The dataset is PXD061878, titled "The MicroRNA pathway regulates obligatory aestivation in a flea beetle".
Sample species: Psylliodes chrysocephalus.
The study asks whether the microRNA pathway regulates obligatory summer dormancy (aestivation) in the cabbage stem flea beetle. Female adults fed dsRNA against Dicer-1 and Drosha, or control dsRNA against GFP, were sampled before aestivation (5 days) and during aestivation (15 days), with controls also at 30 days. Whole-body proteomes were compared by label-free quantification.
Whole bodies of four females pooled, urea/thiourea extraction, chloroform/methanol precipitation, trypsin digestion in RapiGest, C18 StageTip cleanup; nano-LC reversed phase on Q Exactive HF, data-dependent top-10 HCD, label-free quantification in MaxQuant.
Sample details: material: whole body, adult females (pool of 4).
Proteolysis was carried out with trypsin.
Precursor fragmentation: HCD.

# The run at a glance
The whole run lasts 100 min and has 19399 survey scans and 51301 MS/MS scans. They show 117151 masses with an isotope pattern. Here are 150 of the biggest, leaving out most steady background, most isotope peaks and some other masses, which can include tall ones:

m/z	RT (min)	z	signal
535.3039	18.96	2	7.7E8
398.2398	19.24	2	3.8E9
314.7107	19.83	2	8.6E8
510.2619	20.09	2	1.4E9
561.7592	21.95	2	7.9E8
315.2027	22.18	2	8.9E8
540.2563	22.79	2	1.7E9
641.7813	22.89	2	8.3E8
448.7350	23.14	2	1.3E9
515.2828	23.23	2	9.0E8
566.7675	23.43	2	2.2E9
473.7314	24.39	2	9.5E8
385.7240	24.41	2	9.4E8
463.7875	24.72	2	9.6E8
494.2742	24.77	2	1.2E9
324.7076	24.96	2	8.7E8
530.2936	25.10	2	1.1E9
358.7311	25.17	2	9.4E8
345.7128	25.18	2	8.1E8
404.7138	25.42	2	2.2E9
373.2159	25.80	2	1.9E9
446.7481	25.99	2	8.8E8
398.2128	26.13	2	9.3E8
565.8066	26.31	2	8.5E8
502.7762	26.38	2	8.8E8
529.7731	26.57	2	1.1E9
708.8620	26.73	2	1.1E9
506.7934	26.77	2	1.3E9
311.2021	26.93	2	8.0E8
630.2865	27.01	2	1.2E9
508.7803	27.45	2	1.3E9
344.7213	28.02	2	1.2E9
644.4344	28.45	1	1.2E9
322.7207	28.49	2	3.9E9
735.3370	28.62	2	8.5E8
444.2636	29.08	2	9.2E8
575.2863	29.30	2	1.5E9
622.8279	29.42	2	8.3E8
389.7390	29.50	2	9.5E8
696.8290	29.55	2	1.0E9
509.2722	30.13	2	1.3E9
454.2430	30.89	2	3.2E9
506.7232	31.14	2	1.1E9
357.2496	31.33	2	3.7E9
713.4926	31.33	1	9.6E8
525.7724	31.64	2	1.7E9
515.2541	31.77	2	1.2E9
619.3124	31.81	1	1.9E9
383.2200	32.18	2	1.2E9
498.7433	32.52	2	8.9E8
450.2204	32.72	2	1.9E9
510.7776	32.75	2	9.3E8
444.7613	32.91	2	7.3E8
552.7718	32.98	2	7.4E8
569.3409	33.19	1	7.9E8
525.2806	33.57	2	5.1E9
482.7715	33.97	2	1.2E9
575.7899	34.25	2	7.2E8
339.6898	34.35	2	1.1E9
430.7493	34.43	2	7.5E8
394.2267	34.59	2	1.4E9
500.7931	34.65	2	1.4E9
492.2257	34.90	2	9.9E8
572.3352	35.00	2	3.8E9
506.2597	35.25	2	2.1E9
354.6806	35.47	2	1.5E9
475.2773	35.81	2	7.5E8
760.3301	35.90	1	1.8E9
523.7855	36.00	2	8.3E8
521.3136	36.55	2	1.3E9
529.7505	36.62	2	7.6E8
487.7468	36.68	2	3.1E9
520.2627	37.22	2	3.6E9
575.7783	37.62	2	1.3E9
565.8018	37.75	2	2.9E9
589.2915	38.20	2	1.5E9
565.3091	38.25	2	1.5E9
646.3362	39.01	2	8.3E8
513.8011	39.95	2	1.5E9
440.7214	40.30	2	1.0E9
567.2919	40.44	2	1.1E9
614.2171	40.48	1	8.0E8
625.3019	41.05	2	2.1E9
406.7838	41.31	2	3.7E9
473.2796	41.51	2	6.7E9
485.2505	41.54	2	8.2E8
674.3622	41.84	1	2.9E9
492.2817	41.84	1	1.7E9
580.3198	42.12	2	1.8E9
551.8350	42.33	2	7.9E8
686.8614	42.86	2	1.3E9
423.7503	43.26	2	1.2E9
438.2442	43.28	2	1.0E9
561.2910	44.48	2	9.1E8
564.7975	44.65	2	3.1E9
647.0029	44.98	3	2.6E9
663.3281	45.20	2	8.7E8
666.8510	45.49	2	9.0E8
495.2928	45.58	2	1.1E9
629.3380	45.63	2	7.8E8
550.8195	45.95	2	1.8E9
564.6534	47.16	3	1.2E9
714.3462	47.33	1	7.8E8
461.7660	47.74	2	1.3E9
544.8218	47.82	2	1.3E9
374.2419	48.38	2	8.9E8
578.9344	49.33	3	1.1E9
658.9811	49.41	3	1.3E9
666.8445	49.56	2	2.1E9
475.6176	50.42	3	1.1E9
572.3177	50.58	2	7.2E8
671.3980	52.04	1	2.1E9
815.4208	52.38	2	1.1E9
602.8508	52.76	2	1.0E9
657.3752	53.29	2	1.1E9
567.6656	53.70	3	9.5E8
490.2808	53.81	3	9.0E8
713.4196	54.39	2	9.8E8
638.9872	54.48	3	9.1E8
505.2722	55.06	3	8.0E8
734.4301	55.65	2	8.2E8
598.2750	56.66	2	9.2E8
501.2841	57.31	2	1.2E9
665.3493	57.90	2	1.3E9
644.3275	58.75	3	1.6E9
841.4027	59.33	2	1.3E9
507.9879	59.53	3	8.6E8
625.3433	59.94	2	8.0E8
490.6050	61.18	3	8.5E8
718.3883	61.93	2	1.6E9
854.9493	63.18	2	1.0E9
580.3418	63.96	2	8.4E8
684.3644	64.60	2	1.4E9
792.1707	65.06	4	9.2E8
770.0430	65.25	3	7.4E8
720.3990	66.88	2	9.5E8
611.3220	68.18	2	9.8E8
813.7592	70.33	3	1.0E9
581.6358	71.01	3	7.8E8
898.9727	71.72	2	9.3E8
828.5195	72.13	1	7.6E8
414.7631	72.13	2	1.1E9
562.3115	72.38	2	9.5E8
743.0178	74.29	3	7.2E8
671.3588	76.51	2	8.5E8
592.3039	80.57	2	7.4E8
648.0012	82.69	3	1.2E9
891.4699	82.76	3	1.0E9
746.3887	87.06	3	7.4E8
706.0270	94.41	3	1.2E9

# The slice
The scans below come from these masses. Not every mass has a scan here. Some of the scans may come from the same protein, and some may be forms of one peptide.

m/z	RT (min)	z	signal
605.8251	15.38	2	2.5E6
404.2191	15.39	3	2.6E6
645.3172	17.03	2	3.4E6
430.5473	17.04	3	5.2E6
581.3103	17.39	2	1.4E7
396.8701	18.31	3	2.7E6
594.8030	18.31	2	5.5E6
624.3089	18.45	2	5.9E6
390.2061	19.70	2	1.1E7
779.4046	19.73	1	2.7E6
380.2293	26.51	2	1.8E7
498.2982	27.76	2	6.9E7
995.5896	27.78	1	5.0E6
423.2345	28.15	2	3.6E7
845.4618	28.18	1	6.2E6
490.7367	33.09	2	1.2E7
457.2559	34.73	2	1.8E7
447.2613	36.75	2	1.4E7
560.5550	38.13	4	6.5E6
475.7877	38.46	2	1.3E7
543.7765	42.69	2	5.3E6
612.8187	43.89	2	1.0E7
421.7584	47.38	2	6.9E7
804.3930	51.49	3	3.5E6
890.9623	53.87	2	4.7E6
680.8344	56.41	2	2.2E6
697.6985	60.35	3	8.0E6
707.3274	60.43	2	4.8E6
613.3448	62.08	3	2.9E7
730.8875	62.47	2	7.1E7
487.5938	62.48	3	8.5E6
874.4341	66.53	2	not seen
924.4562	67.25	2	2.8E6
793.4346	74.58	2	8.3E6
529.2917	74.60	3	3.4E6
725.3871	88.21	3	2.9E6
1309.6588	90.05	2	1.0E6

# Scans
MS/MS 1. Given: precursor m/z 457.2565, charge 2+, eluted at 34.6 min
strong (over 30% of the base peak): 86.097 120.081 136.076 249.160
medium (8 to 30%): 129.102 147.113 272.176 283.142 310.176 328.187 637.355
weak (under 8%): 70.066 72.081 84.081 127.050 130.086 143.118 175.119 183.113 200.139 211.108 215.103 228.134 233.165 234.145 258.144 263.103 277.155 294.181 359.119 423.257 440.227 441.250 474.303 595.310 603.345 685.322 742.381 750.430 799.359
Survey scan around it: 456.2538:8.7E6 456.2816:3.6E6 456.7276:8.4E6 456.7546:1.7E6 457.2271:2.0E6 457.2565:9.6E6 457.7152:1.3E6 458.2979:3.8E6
Best hit: YIDVLYK - secure, 99%
Protein: Sulfhydryl oxidase (PSYICH_LOCUS12, A0A9P0CI35)
Ions assigned: 72.08: imm. V, 84.08: imm. K-NH3, 86.10: imm. L/I, 129.10: y1-H2O, 130.09: y1-NH3, 136.08: imm. Y, 147.11: y1, 215.10: internal DV, 249.16: a2, 277.16: b2, 310.18: y2, 328.19: internal IDV, 423.26: y3, 637.36: y5

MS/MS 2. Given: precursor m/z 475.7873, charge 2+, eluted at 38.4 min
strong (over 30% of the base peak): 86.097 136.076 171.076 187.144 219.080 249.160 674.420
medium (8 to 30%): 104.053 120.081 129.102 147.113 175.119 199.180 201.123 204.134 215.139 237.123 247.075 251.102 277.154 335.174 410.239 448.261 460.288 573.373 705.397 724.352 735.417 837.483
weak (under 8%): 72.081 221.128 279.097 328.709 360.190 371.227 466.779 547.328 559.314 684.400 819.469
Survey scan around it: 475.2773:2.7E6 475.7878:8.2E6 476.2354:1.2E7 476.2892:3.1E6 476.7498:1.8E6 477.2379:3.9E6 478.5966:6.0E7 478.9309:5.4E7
Best hit: LYTLTALR - secure, 99%
Protein: glutamine--tRNA ligase (PSYICH_LOCUS13446, A0A9P0D3Q3)
Ions assigned: 86.10: imm. L/I, 136.08: imm. Y, 175.12: y1, 187.14: internal TL-CO, 215.14: internal TL, 249.16: a2, 277.15: b2, 328.71: y6-H2O^2, 360.19: b3-H2O, 410.24: y7-H2O^2, 460.29: y4, 466.78: precursor-H2O^2, 573.37: y5, 674.42: y6, 819.47: y7-H2O, 837.48: y7
Looks chimeric with: DMGTVLMGK, charge 2, m/z 476.24; its peaks: 147.11: y1, 204.13: y2, 247.08: b2, 335.17: y3, 448.26: y4, 547.33: y5, 705.40: y7

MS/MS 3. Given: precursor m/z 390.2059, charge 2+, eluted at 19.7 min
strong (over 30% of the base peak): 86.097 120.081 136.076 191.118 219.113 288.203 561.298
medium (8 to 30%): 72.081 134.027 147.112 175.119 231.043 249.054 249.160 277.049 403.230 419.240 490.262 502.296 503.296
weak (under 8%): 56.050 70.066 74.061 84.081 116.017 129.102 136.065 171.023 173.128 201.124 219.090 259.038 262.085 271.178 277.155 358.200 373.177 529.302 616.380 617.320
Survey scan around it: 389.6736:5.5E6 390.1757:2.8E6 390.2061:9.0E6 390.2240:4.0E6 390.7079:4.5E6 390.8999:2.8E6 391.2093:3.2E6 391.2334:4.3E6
Best hit: AFASDIR - secure, 99%
Protein: Sulfhydryl oxidase (PSYICH_LOCUS12, A0A9P0CI35)
Ions assigned: 86.10: imm. L/I, 120.08: imm. F, 175.12: y1, 191.12: a2, 219.11: b2, 271.18: y2-NH3, 288.20: y2, 403.23: y3, 490.26: y4, 561.30: y5

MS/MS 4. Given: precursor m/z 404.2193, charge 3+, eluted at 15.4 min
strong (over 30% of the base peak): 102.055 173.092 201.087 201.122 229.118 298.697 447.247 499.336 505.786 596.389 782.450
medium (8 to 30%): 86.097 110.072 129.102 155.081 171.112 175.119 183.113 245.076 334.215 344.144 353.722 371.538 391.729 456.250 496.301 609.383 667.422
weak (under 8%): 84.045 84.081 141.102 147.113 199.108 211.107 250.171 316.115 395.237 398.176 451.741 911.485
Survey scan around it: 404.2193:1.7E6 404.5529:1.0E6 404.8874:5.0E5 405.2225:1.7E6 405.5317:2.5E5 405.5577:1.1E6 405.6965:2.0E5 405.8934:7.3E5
Best hit: AEVEDAPPVKR - secure, 99%
Protein: BZIP domain-containing protein (PSYICH_LOCUS3267, A0A9P0GA33)
Ions assigned: 84.05: imm. E-H2O, 84.08: imm. K-NH3, 102.06: imm. E, 173.09: a2, 175.12: y1, 201.09: b2, 201.12: internal EV-CO, 211.11: internal EV-H2O, 229.12: internal EV, 245.08: internal ED, 250.17: y4^2, 298.70: y5^2, 316.12: internal EDA, 334.22: y6^2, 344.14: internal VED, 391.73: y7^2, 447.25: y8-H2O^2, 456.25: y8^2, 499.34: y4, 505.79: y9^2, 596.39: y5, 667.42: y6, 782.45: y7, 911.49: y8

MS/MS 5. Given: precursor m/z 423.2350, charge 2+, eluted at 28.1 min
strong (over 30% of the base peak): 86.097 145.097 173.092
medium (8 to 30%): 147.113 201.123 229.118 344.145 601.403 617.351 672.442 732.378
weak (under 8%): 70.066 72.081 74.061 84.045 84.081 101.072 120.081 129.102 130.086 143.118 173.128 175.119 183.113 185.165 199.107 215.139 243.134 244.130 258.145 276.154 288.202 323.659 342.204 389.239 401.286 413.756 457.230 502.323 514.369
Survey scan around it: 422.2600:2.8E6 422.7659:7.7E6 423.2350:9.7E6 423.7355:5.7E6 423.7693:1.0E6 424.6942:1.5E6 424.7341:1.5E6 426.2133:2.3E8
Best hit: LDDLLEK - probable, 95%
Protein: Adenylate kinase (Ak2, A0A9P0CNT8)
Ions assigned: 84.05: imm. E-H2O, 84.08: imm. K-NH3, 86.10: imm. L/I, 129.10: y1-H2O, 130.09: y1-NH3, 147.11: y1, 201.12: a2, 215.14: internal LE-CO, 229.12: b2, 243.13: internal LE, 258.15: y2-H2O, 276.15: y2, 342.20: internal DLL, 344.15: b3, 389.24: y3, 457.23: b4, 502.32: y4, 617.35: y5, 732.38: y6

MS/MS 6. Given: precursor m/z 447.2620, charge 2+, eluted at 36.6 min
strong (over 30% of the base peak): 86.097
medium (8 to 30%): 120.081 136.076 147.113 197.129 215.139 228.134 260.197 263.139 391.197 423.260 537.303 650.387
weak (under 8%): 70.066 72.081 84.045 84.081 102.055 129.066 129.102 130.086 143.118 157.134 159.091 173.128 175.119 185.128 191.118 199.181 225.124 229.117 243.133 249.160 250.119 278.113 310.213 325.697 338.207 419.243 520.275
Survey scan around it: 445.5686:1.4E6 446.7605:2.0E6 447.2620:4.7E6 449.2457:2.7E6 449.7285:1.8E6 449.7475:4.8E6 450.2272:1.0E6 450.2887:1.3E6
Best hit: ELINYLK as its M+1 isotope - uncertain, 50%; else EILNYLK as its M+1 isotope - uncertain, 50%
I/L variants: identical fragment masses.
Protein: Sulfhydryl oxidase (PSYICH_LOCUS12, A0A9P0CI35)
Ions assigned, taking the likeliest candidate: 84.05: imm. E-H2O, 84.08: imm. K-NH3, 86.10: imm. L/I, 102.06: a1, 129.10: y1-H2O, 130.09: y1-NH3, 136.08: imm. Y, 147.11: y1, 215.14: a2, 225.12: b2-H2O, 228.13: internal IN, 243.13: b2, 250.12: internal NY-CO, 260.20: y2, 278.11: internal NY, 325.70: y5^2, 338.21: b3-H2O, 391.20: internal INY, 423.26: y3, 520.28: y4-NH3, 537.30: y4, 650.39: y5

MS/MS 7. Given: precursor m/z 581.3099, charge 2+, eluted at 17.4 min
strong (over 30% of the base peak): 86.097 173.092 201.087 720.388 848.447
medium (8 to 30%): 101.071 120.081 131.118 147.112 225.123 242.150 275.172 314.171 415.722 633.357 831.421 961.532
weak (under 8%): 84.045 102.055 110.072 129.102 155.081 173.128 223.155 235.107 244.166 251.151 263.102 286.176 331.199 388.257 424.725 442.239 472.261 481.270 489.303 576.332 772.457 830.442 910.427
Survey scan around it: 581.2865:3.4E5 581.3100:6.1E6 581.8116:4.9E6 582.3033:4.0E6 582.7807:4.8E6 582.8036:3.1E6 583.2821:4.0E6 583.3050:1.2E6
Best hit: AEIQSGSTLGAK - secure, 99%
Protein: Adenylate kinase (Ak2, A0A9P0CNT8)
Ions assigned: 84.05: imm. E-H2O, 86.10: imm. L/I, 101.07: imm. Q, 102.06: imm. E, 129.10: y1-H2O, 147.11: y1, 173.09: a2, 201.09: b2, 242.15: internal IQ, 275.17: y3, 286.18: a3, 314.17: b3, 388.26: y4, 415.72: y9-H2O^2, 424.73: y9^2, 472.26: y10-H2O^2, 481.27: y10^2, 489.30: y5, 576.33: y6, 633.36: y7, 720.39: y8, 830.44: y9-H2O, 831.42: y9-NH3, 848.45: y9, 961.53: y10

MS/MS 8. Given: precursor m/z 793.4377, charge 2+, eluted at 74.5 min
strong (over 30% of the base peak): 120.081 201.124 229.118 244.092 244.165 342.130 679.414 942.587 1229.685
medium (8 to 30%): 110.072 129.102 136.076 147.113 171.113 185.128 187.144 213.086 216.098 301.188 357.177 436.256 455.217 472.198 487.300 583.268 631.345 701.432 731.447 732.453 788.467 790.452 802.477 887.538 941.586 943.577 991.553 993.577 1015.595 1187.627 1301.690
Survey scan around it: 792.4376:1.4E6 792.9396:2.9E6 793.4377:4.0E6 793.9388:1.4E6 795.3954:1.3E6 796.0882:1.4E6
Best hit: NEIDVQVFNLLGPK - probable, 90%
Protein: glutamine--tRNA ligase (PSYICH_LOCUS13446, A0A9P0D3Q3)
Ions assigned: 120.08: imm. F, 129.10: y1-H2O, 147.11: y1, 216.10: a2, 244.09: b2, 244.17: y2, 301.19: y3, 357.18: b3, 472.20: b4, 788.47: y7, 887.54: y8, 1015.60: y9, 1229.69: y11

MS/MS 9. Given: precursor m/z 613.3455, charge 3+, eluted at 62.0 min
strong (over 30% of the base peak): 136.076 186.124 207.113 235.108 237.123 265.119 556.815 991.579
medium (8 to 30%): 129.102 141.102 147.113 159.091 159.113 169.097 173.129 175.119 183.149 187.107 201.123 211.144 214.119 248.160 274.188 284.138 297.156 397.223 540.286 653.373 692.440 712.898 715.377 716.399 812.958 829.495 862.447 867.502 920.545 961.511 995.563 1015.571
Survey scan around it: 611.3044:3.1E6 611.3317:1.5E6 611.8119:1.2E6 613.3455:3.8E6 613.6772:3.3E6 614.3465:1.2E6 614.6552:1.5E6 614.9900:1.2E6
Best hit: NVTVTNTLQTILHEVR - secure, 99%
Protein: glutamine--tRNA ligase (PSYICH_LOCUS13446, A0A9P0D3Q3)
Ions assigned: 175.12: y1, 186.12: a2, 214.12: b2, 274.19: y2, 297.16: b3-H2O, 540.29: y4, 653.37: y5, 712.90: y12^2, 812.96: y14^2, 867.50: y7, 995.56: y8

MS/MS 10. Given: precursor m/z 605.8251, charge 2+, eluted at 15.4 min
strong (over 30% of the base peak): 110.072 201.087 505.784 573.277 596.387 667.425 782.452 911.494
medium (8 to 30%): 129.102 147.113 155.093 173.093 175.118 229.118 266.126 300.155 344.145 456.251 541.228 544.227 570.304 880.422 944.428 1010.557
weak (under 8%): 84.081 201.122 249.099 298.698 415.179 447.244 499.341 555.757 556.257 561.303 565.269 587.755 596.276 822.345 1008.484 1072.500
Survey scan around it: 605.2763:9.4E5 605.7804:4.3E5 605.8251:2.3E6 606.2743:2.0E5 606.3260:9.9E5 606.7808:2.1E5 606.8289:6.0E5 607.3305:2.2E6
The same neutral mass as scan 4, in a different charge state and at about the same time. Shared peaks include scan 4's y1, y5, y5^2, y6, y7, y8, y8^2 and y9^2.
Best hit: AEVEDAPPVKR - secure, 99%
Protein: BZIP domain-containing protein (PSYICH_LOCUS3267, A0A9P0GA33)
Ions assigned: 84.08: imm. K-NH3, 173.09: a2, 175.12: y1, 201.09: b2, 201.12: internal EV-CO, 229.12: internal EV, 298.70: y5^2, 300.16: b3, 344.15: internal VED, 415.18: internal VEDA, 447.24: y8-H2O^2, 456.25: y8^2, 505.78: y9^2, 544.23: b5, 561.30: y10-H2O^2, 570.30: y10^2, 596.39: y5, 667.43: y6, 782.45: y7, 911.49: y8, 1010.56: y9

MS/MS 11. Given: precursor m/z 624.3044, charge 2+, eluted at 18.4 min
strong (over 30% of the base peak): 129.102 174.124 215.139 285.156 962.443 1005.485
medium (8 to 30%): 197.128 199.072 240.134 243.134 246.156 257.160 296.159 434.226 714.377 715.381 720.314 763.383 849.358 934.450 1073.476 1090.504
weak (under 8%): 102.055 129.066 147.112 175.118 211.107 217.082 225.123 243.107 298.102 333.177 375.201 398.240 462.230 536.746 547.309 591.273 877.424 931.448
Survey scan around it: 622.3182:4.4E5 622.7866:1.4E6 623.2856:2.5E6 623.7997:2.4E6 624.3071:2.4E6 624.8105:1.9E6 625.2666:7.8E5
Best hit: EIAGNSEITGEK - probable, 90%
Protein: Sulfhydryl oxidase (PSYICH_LOCUS12, A0A9P0CI35)
Ions assigned: 102.06: a1, 129.10: y1-H2O, 147.11: y1, 215.14: a2, 225.12: b2-H2O, 243.11: internal AGN, 243.13: b2, 296.16: b3-H2O, 333.18: y3, 434.23: y4, 547.31: y5, 763.38: y7, 877.42: y8, 934.45: y9, 1005.49: y10

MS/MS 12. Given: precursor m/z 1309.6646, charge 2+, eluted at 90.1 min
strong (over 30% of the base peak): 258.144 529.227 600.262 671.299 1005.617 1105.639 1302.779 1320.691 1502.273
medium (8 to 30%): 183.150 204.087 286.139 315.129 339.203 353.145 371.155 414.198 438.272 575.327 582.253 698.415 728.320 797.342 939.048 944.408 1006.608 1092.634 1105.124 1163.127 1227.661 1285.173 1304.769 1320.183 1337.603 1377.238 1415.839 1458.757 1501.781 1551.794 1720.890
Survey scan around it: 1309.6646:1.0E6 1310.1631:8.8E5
Best hit: no confident match

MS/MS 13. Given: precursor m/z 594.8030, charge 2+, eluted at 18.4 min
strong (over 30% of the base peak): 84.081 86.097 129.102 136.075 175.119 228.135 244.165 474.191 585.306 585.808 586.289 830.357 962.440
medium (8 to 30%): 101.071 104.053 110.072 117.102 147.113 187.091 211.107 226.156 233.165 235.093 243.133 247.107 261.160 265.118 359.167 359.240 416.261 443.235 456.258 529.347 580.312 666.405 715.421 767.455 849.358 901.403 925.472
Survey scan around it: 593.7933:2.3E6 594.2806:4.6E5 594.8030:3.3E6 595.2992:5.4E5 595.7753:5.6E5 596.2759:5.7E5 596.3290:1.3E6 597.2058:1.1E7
Best hit: RSDDNIEALR - secure, 99%
Protein: Adenylate kinase (Ak2, A0A9P0CNT8)
Ions assigned: 86.10: imm. L/I, 175.12: y1, 359.17: b3, 359.24: y3, 474.19: b4, 586.29: precursor-NH3^2, 830.36: b7, 901.40: b8

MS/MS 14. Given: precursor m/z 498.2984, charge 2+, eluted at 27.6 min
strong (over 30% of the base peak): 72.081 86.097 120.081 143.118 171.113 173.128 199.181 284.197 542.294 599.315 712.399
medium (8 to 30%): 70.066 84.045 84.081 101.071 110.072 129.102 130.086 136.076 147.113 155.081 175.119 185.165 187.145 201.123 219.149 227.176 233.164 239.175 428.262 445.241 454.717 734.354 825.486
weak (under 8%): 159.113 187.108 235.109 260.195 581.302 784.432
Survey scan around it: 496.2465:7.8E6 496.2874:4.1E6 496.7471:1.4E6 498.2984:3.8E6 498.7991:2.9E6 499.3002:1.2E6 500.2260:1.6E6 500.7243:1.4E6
Best hit: AVLLGPPGSGK - secure, 99%
Protein: Adenylate kinase (Ak2, A0A9P0CNT8)
Ions assigned: 70.07: imm. P, 72.08: imm. V, 84.08: imm. K-NH3, 86.10: imm. L/I, 129.10: y1-H2O, 130.09: y1-NH3, 143.12: a2, 147.11: y1, 155.08: internal GP, 171.11: b2, 187.11: y2-NH3, 199.18: internal LL-CO, 227.18: internal LL, 284.20: b3, 445.24: y5, 542.29: y6, 581.30: y7-H2O, 599.32: y7, 712.40: y8, 825.49: y9

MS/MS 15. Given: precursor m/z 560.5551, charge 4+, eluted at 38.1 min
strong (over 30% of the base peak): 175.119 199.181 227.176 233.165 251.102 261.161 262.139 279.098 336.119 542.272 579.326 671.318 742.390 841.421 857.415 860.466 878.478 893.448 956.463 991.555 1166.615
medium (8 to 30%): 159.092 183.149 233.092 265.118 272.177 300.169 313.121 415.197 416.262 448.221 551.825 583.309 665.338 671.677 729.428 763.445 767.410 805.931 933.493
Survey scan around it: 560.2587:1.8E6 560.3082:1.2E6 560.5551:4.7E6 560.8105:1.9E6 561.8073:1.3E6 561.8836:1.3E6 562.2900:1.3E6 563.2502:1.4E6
Best hit: LLTYHSQTKPLVDYYQIR as its M+1 isotope - secure, 99%
Protein: Adenylate kinase (Ak2, A0A9P0CNT8)
Ions assigned: 175.12: y1, 199.18: a2, 227.18: b2, 416.26: y3, 579.33: y4, 583.31: y14^3, 742.39: y5, 805.93: y13^2, 857.42: y6, 1166.62: y9

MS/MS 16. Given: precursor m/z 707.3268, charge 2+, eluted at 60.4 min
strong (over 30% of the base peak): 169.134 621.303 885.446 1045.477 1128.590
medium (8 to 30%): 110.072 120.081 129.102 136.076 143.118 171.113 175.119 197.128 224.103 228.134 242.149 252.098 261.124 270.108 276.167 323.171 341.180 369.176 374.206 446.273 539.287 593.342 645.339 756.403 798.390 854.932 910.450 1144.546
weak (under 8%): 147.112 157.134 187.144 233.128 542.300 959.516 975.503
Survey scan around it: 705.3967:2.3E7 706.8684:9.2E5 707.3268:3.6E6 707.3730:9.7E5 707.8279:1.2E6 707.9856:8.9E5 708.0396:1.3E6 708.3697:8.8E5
Best hit: N[+0.9840]GPVC[+57.0215]EYFGITR - secure, 98%
Protein: Sulfhydryl oxidase (PSYICH_LOCUS12, A0A9P0CI35)
Ions assigned: 120.08: imm. F, 136.08: imm. Y, 143.12: internal GI-CO, 169.13: internal PV-CO, 171.11: internal GI, 175.12: y1, 197.13: internal PV, 252.10: b3-H2O, 270.11: b3, 276.17: y2, 341.18: a4, 369.18: b4, 446.27: y4, 593.34: y5, 621.30: y10^2, 756.40: y6, 885.45: y7, 1045.48: y8, 1144.55: y9

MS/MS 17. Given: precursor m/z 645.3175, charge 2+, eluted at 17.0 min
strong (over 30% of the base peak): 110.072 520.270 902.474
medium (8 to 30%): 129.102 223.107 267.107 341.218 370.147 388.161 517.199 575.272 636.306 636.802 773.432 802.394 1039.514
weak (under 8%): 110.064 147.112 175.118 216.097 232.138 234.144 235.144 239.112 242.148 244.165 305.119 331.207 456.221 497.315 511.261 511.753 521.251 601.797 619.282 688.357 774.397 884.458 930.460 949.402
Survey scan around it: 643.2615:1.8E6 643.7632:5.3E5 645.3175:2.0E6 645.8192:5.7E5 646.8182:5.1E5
Best hit: SYHEEFRPPK - secure, 99%
Protein: Adenylate kinase (Ak2, A0A9P0CNT8)
Ions assigned: 110.07: imm. H, 129.10: y1-H2O, 147.11: y1, 223.11: a2, 239.11: internal HE-CO, 244.17: y2, 267.11: internal HE, 341.22: y3, 370.15: b3-H2O, 388.16: b3, 497.32: y4, 511.26: y8-H2O^2, 511.75: y8-NH3^2, 517.20: b4, 520.27: y8^2, 601.80: y9^2, 636.31: precursor-H2O^2, 636.80: precursor-NH3^2, 773.43: y6, 884.46: y7-H2O, 902.47: y7, 949.40: b7, 1039.51: y8

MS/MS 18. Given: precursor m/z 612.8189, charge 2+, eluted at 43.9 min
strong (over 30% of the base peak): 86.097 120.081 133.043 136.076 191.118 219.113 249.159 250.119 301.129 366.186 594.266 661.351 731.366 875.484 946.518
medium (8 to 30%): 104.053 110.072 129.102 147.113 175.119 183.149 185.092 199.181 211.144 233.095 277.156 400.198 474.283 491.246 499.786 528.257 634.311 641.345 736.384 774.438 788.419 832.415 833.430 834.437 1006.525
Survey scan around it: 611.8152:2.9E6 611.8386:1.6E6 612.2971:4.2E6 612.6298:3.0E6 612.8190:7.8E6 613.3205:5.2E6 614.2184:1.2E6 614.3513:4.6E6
Best hit: AFMTLGLSEQK - secure, 99%
Protein: glutamine--tRNA ligase (PSYICH_LOCUS13446, A0A9P0D3Q3)
Ions assigned: 86.10: imm. L/I, 104.05: imm. M, 120.08: imm. F, 129.10: y1-H2O, 147.11: y1, 191.12: a2, 219.11: b2, 491.25: y4, 661.35: y6, 774.44: y7, 875.48: y8, 1006.53: y9
Looks chimeric with: YHVQIC[+57.0215]TTTPC[+57.0215]WLR, charge 3, m/z 612.30; its peaks: 175.12: y1, 301.13: b2, 400.20: b3, 474.28: y3, 528.26: b4, 634.31: y4, 641.35: b5, 731.37: y5, 832.42: y6

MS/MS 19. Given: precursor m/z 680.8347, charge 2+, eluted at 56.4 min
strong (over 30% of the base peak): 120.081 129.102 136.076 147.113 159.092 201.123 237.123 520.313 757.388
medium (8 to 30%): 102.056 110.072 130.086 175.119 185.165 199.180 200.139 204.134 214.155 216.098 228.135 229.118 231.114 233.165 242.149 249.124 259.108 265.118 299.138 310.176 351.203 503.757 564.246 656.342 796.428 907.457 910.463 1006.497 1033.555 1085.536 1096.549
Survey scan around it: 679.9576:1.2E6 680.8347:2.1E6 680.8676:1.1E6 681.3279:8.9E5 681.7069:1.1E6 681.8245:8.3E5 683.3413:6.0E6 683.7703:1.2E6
Best hit: unknown

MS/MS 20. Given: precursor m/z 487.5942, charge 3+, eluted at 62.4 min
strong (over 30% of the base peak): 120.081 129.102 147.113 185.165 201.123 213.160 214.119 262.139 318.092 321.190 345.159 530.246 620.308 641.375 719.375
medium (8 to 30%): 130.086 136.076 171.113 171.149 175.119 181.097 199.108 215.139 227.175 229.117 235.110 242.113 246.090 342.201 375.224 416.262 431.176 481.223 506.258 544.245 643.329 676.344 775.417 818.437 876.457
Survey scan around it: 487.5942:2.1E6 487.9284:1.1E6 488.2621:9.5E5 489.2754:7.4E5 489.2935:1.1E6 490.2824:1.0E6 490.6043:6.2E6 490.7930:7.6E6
Best hit: LVSDDLVVNMIDK - secure, 99%
Protein: Adenylate kinase (Ak2, A0A9P0CNT8)
Ions assigned: 129.10: y1-H2O, 130.09: y1-NH3, 147.11: y1, 185.17: a2, 201.12: internal DL-CO, 213.16: b2, 214.12: internal VN, 229.12: internal DL, 246.09: internal NM, 262.14: y2, 318.09: internal SDD, 345.16: internal VNM, 375.22: y3, 431.18: internal SDDL, 530.25: b5, 620.31: y5, 643.33: b6, 719.38: y6, 818.44: y7

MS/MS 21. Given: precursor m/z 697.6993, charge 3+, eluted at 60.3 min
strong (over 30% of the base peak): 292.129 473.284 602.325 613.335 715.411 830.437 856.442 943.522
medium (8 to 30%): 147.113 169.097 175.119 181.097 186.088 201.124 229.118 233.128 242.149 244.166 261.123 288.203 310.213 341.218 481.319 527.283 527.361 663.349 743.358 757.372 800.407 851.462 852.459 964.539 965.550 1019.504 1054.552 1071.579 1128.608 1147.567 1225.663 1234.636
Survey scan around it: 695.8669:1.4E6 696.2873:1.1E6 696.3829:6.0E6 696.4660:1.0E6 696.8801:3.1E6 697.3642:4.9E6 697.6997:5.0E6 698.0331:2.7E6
Best hit: IKEN[+0.9840]GDVVYQLDLENALR as its M+1 isotope - probable, 90%
Protein: Sulfhydryl oxidase (PSYICH_LOCUS12, A0A9P0CI35)
Ions assigned: 175.12: y1, 186.09: internal NA, 201.12: internal LD-CO, 229.12: internal LD, 242.15: internal QL, 288.20: y2, 292.13: internal YQ, 473.28: y4, 527.28: y9-H2O^2, 602.33: y5, 715.41: y6, 757.37: b7, 800.41: b14-H2O^2, 830.44: y7, 856.44: b8, 943.52: y8, 1019.50: b9, 1054.55: y9-NH3, 1071.58: y9, 1147.57: b10, 1234.64: y10

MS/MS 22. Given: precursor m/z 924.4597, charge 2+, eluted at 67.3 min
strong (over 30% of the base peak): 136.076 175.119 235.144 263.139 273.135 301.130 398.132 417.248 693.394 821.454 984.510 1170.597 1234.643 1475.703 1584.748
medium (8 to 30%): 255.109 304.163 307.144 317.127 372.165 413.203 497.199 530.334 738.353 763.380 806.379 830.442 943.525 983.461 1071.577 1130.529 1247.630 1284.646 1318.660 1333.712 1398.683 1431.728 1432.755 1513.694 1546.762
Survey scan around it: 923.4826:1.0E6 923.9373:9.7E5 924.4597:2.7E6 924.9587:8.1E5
Best hit: ENGDVVYQLDLENALR - probable, 90%
Protein: Sulfhydryl oxidase (PSYICH_LOCUS12, A0A9P0CI35)
Ions assigned: 136.08: imm. Y, 175.12: y1, 398.13: b4-H2O, 497.20: b5-H2O, 830.44: y7, 943.53: y8, 1071.58: y9, 1234.64: y10, 1333.71: y11, 1432.76: y12

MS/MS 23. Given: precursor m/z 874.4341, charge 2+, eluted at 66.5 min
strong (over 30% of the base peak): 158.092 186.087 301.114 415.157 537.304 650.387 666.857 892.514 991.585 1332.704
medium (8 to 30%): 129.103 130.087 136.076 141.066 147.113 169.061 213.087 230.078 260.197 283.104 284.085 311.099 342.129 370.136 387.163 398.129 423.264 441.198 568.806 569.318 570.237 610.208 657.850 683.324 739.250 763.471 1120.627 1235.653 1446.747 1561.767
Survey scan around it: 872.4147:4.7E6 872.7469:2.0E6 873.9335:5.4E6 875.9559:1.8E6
Best hit: NADNPDEVEILNYLK as its M+1 isotope - secure, 99%
Protein: Sulfhydryl oxidase (PSYICH_LOCUS12, A0A9P0CI35)
Ions assigned: 129.10: y1-H2O, 130.09: y1-NH3, 136.08: imm. Y, 147.11: y1, 158.09: a2, 169.06: b2-NH3, 186.09: b2, 213.09: internal PD, 230.08: internal DN, 260.20: y2, 283.10: b3-H2O, 284.09: b3-NH3, 301.11: b3, 342.13: internal PDE, 387.16: a4, 398.13: b4-NH3, 415.16: b4, 423.26: y3, 441.20: internal PDEV, 537.30: y4, 570.24: internal PDEVE, 610.21: b6-NH3, 650.39: y5, 657.85: y11-H2O^2, 666.86: y11^2, 683.32: internal PDEVEI, 739.25: b7-NH3, 763.47: y6, 892.51: y7, 991.59: y8, 1120.63: y9, 1235.65: y10, 1332.70: y11, 1446.75: y12, 1561.77: y13

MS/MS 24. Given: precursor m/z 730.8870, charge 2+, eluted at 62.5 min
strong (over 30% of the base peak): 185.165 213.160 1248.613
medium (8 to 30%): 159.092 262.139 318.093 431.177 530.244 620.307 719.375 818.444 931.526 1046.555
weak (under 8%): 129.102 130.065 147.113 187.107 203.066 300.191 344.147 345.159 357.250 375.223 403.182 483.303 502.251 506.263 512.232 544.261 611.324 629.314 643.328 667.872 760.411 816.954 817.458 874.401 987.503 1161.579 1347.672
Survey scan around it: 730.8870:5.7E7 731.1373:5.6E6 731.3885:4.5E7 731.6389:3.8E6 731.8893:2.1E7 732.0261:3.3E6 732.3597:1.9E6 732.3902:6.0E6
Same neutral mass as scan 20, in a different charge state and at about the same time. Recurring here: that scan's b5, b6, y1, y2, y3, y5, y6 and y7.
Best hit: LVSDDLVVNMIDK - secure, 99%
Protein: Adenylate kinase (Ak2, A0A9P0CNT8)
Ions assigned: 129.10: y1-H2O, 147.11: y1, 185.17: a2, 187.11: internal VS, 203.07: internal SD, 213.16: b2, 262.14: y2, 300.19: b3, 318.09: internal SDD, 344.15: internal DDL, 345.16: internal VNM, 375.22: y3, 431.18: internal SDDL, 502.25: a5, 506.26: y4, 512.23: b5-H2O, 530.24: b5, 620.31: y5, 643.33: b6, 719.38: y6, 818.44: y7, 931.53: y8, 1046.56: y9, 1161.58: y10, 1248.61: y11, 1347.67: y12

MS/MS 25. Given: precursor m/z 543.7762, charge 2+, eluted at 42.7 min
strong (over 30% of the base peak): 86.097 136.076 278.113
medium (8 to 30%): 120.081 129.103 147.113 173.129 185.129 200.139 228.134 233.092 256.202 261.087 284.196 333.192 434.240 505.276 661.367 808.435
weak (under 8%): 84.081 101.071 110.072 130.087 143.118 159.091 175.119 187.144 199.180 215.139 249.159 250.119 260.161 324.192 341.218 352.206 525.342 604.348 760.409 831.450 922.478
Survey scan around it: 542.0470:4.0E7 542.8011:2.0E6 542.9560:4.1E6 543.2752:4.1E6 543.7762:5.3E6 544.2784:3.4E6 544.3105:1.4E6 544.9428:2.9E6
Best hit: YNFGVATWK as its M+1 isotope - secure, 99%
Protein: Resistance to inhibitors of cholinesterase protein 3 N-terminal domain-containing protein (PSYICH_LOCUS11510, A0A9P0D4I6)
Ions assigned: 84.08: imm. K-NH3, 120.08: imm. F, 129.10: y1-H2O, 130.09: y1-NH3, 136.08: imm. Y, 147.11: y1, 159.09: imm. W, 228.13: internal GVA, 250.12: a2, 261.09: b2-NH3, 278.11: b2, 333.19: y2, 434.24: y3, 505.28: y4, 604.35: y5, 661.37: y6, 808.44: y7, 922.48: y8

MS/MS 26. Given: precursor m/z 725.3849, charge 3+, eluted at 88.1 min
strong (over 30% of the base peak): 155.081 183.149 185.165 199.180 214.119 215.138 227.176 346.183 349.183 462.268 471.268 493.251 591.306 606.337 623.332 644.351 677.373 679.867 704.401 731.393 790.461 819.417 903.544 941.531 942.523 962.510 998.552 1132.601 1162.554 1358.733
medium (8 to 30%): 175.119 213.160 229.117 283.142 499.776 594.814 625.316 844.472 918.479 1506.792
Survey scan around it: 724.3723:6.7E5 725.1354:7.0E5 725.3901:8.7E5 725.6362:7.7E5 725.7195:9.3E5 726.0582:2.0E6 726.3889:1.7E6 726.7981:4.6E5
Best hit: IVVNAMSALLDEVDLELSSR - probable, 90%
Protein: Resistance to inhibitors of cholinesterase protein 3 N-terminal domain-containing protein (PSYICH_LOCUS11510, A0A9P0D4I6)
Ions assigned: 175.12: y1, 185.17: a2, 213.16: b2, 349.18: y3, 462.27: y4, 591.31: y5, 704.40: y6, 819.42: y7, 918.48: y8, 1162.55: y10
Looks chimeric with: ILAGELDHLPEVAFYMVGPIEEVVQK, charge 4, m/z 724.88; its peaks: 227.18: b2, 731.39: y6, 844.47: y7, 941.53: y8, 998.55: y9, 1358.73: b13

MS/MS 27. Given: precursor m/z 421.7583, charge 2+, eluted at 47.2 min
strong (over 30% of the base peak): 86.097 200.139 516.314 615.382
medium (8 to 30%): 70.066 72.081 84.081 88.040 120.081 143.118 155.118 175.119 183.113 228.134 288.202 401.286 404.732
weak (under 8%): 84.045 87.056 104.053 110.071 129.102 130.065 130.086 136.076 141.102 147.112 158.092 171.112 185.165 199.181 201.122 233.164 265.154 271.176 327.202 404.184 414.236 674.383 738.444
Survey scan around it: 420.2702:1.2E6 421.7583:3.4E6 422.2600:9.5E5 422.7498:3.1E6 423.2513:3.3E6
Best hit: NLVDILR - secure, 99%
Protein: Sulfhydryl oxidase (PSYICH_LOCUS12, A0A9P0CI35)
Ions assigned: 72.08: imm. V, 86.10: imm. L/I, 87.06: a1, 88.04: imm. D, 158.09: y1-NH3, 175.12: y1, 200.14: a2, 228.13: b2, 271.18: y2-NH3, 288.20: y2, 327.20: b3, 401.29: y3, 516.31: y4, 615.38: y5

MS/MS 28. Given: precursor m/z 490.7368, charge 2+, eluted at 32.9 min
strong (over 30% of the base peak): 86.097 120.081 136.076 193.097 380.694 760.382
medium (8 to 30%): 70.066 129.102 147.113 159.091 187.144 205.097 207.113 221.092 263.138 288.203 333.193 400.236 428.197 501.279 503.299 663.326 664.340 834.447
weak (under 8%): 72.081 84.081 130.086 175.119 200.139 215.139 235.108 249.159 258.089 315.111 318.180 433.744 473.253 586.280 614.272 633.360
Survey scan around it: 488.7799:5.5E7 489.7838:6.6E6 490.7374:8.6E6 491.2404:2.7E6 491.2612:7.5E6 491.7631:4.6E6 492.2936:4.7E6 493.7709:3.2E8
Best hit: GYPC[+57.0215]GLWK - favoured, 80%
Protein: Sulfhydryl oxidase (PSYICH_LOCUS12, A0A9P0CI35), if the peptide is right
Ions assigned: 70.07: imm. P, 84.08: imm. K-NH3, 86.10: imm. L/I, 129.10: y1-H2O, 130.09: y1-NH3, 136.08: imm. Y, 147.11: y1, 159.09: imm. W, 193.10: a2, 221.09: b2, 258.09: internal PC[+57.0215], 315.11: internal PC[+57.0215]G, 333.19: y2, 380.69: y6^2, 428.20: internal PC[+57.0215]GL, 503.30: y4, 614.27: internal PC[+57.0215]GLW, 663.33: y5, 760.38: y6

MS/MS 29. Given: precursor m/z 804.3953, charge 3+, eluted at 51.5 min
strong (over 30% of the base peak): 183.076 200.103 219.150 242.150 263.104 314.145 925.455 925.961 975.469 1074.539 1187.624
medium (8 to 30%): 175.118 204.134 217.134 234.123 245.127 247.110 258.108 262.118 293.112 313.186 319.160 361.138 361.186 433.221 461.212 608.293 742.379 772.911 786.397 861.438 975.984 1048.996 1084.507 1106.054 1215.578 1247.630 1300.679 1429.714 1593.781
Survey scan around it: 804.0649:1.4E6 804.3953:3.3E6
Best hit: unknown
Several fragments fit a peptide of similar m/z: AQNFVEQYEIIVSNHQQYAK, charge 3, m/z 803.73; its peaks: 200.10: b2, 314.15: b3, 461.21: b4, 975.47: y8, 1074.54: y9, 1187.62: y10

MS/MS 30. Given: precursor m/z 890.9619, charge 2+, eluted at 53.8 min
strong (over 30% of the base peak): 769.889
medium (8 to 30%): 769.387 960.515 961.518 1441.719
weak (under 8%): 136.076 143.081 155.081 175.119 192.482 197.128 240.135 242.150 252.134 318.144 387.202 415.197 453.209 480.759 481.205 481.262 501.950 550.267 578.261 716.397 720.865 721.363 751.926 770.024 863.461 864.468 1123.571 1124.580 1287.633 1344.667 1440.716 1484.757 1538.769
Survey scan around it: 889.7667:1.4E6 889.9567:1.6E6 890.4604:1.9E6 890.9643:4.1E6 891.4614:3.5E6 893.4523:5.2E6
Best hit: no reliable match
Several fragments fit a peptide of similar m/z: AAVPPGYYPPSVLYER, charge 2, m/z 889.96; its peaks: 143.08: b2, 175.12: y1, 242.15: b3, 863.46: y7, 960.52: y8, 1123.57: y9, 1440.72: y12

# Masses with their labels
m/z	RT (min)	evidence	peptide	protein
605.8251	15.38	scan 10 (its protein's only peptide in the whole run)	AEVEDAPPVKR	BZIP domain-containing protein (A0A9P0GA33) (rests on one peptide)
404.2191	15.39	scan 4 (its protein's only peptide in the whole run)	AEVEDAPPVKR	BZIP domain-containing protein (A0A9P0GA33) (rests on one peptide)
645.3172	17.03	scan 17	SYHEEFRPPK	Ak2
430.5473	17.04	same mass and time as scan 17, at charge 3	SYHEEFRPPK	Ak2
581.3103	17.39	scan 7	AEIQSGSTLGAK	Ak2
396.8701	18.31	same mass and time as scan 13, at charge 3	RSDDNIEALR	Ak2
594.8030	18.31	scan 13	RSDDNIEALR	Ak2
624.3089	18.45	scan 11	EIAGNSEITGEK	Sulfhydryl oxidase (A0A9P0CI35)
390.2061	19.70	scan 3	AFASDIR	Sulfhydryl oxidase (A0A9P0CI35)
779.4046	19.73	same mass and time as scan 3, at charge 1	AFASDIR	Sulfhydryl oxidase (A0A9P0CI35)
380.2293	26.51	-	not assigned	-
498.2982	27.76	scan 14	AVLLGPPGSGK	Ak2
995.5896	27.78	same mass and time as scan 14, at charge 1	AVLLGPPGSGK	Ak2
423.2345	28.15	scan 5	LDDLLEK	Ak2
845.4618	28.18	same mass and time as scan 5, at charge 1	LDDLLEK	Ak2
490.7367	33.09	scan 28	GYPC[+57.0215]GLWK (uncertain)	Sulfhydryl oxidase (A0A9P0CI35), if the peptide is right
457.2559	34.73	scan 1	YIDVLYK	Sulfhydryl oxidase (A0A9P0CI35)
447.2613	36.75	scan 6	ELINYLK as its M+1 isotope (I or L uncertain)	Sulfhydryl oxidase (A0A9P0CI35)
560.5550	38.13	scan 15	LLTYHSQTKPLVDYYQIR as its M+1 isotope	Ak2
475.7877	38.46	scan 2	LYTLTALR	glutamine--tRNA ligase (A0A9P0D3Q3)
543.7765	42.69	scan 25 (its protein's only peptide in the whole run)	YNFGVATWK as its M+1 isotope	Resistance to inhibitors of cholinesterase protein 3 N-terminal domain-containing protein (A0A9P0D4I6) (rests on one peptide)
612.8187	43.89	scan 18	AFMTLGLSEQK	glutamine--tRNA ligase (A0A9P0D3Q3)
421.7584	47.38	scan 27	NLVDILR	Sulfhydryl oxidase (A0A9P0CI35)
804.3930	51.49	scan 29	not assigned	-
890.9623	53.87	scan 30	not assigned	-
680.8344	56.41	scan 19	not assigned	-
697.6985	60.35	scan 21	IKEN[+0.9840]GDVVYQLDLENALR as its M+1 isotope	Sulfhydryl oxidase (A0A9P0CI35)
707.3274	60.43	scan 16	N[+0.9840]GPVC[+57.0215]EYFGITR	Sulfhydryl oxidase (A0A9P0CI35)
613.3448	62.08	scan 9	NVTVTNTLQTILHEVR	glutamine--tRNA ligase (A0A9P0D3Q3)
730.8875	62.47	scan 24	LVSDDLVVNMIDK	Ak2
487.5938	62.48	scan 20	LVSDDLVVNMIDK	Ak2
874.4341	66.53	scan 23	NADNPDEVEILNYLK as its M+1 isotope	Sulfhydryl oxidase (A0A9P0CI35)
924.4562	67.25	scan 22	ENGDVVYQLDLENALR	Sulfhydryl oxidase (A0A9P0CI35)
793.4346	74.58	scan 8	NEIDVQVFNLLGPK	glutamine--tRNA ligase (A0A9P0D3Q3)
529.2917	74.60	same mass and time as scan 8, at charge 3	NEIDVQVFNLLGPK	glutamine--tRNA ligase (A0A9P0D3Q3)
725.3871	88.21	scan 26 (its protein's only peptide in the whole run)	IVVNAMSALLDEVDLELSSR	Resistance to inhibitors of cholinesterase protein 3 N-terminal domain-containing protein (A0A9P0D4I6) (rests on one peptide)
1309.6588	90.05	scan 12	not assigned	-

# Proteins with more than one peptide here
- Scans 1, 3, 6, 11, 16, 21, 22, 23 and 27: 9 peptides of Sulfhydryl oxidase (PSYICH_LOCUS12, A0A9P0CI35). These scans cover residues 86-92, 110-121, 157-163, 309-326, 332-343, 350-356 and 531-545 of its 608 residues. Scan 28 may belong here too.
- Scans 2, 8, 9 and 18: 4 peptides of glutamine--tRNA ligase (PSYICH_LOCUS13446, A0A9P0D3Q3). These scans cover residues 11-21, 28-43, 167-180 and 515-522 of its 772 residues.
- Scans 5, 7, 13, 14, 15, 17, 20 and 24: 7 peptides of Adenylate kinase (Ak2, A0A9P0CNT8). These scans cover residues 24-34, 58-69, 79-91, 117-123, 157-166, 181-190 and 193-210 of its 244 residues.
- Scans 25 and 26: 2 peptides of Resistance to inhibitors of cholinesterase protein 3 N-terminal domain-containing protein (PSYICH_LOCUS11510, A0A9P0D4I6). These scans cover residues 155-163 and 279-298 of its 1269 residues.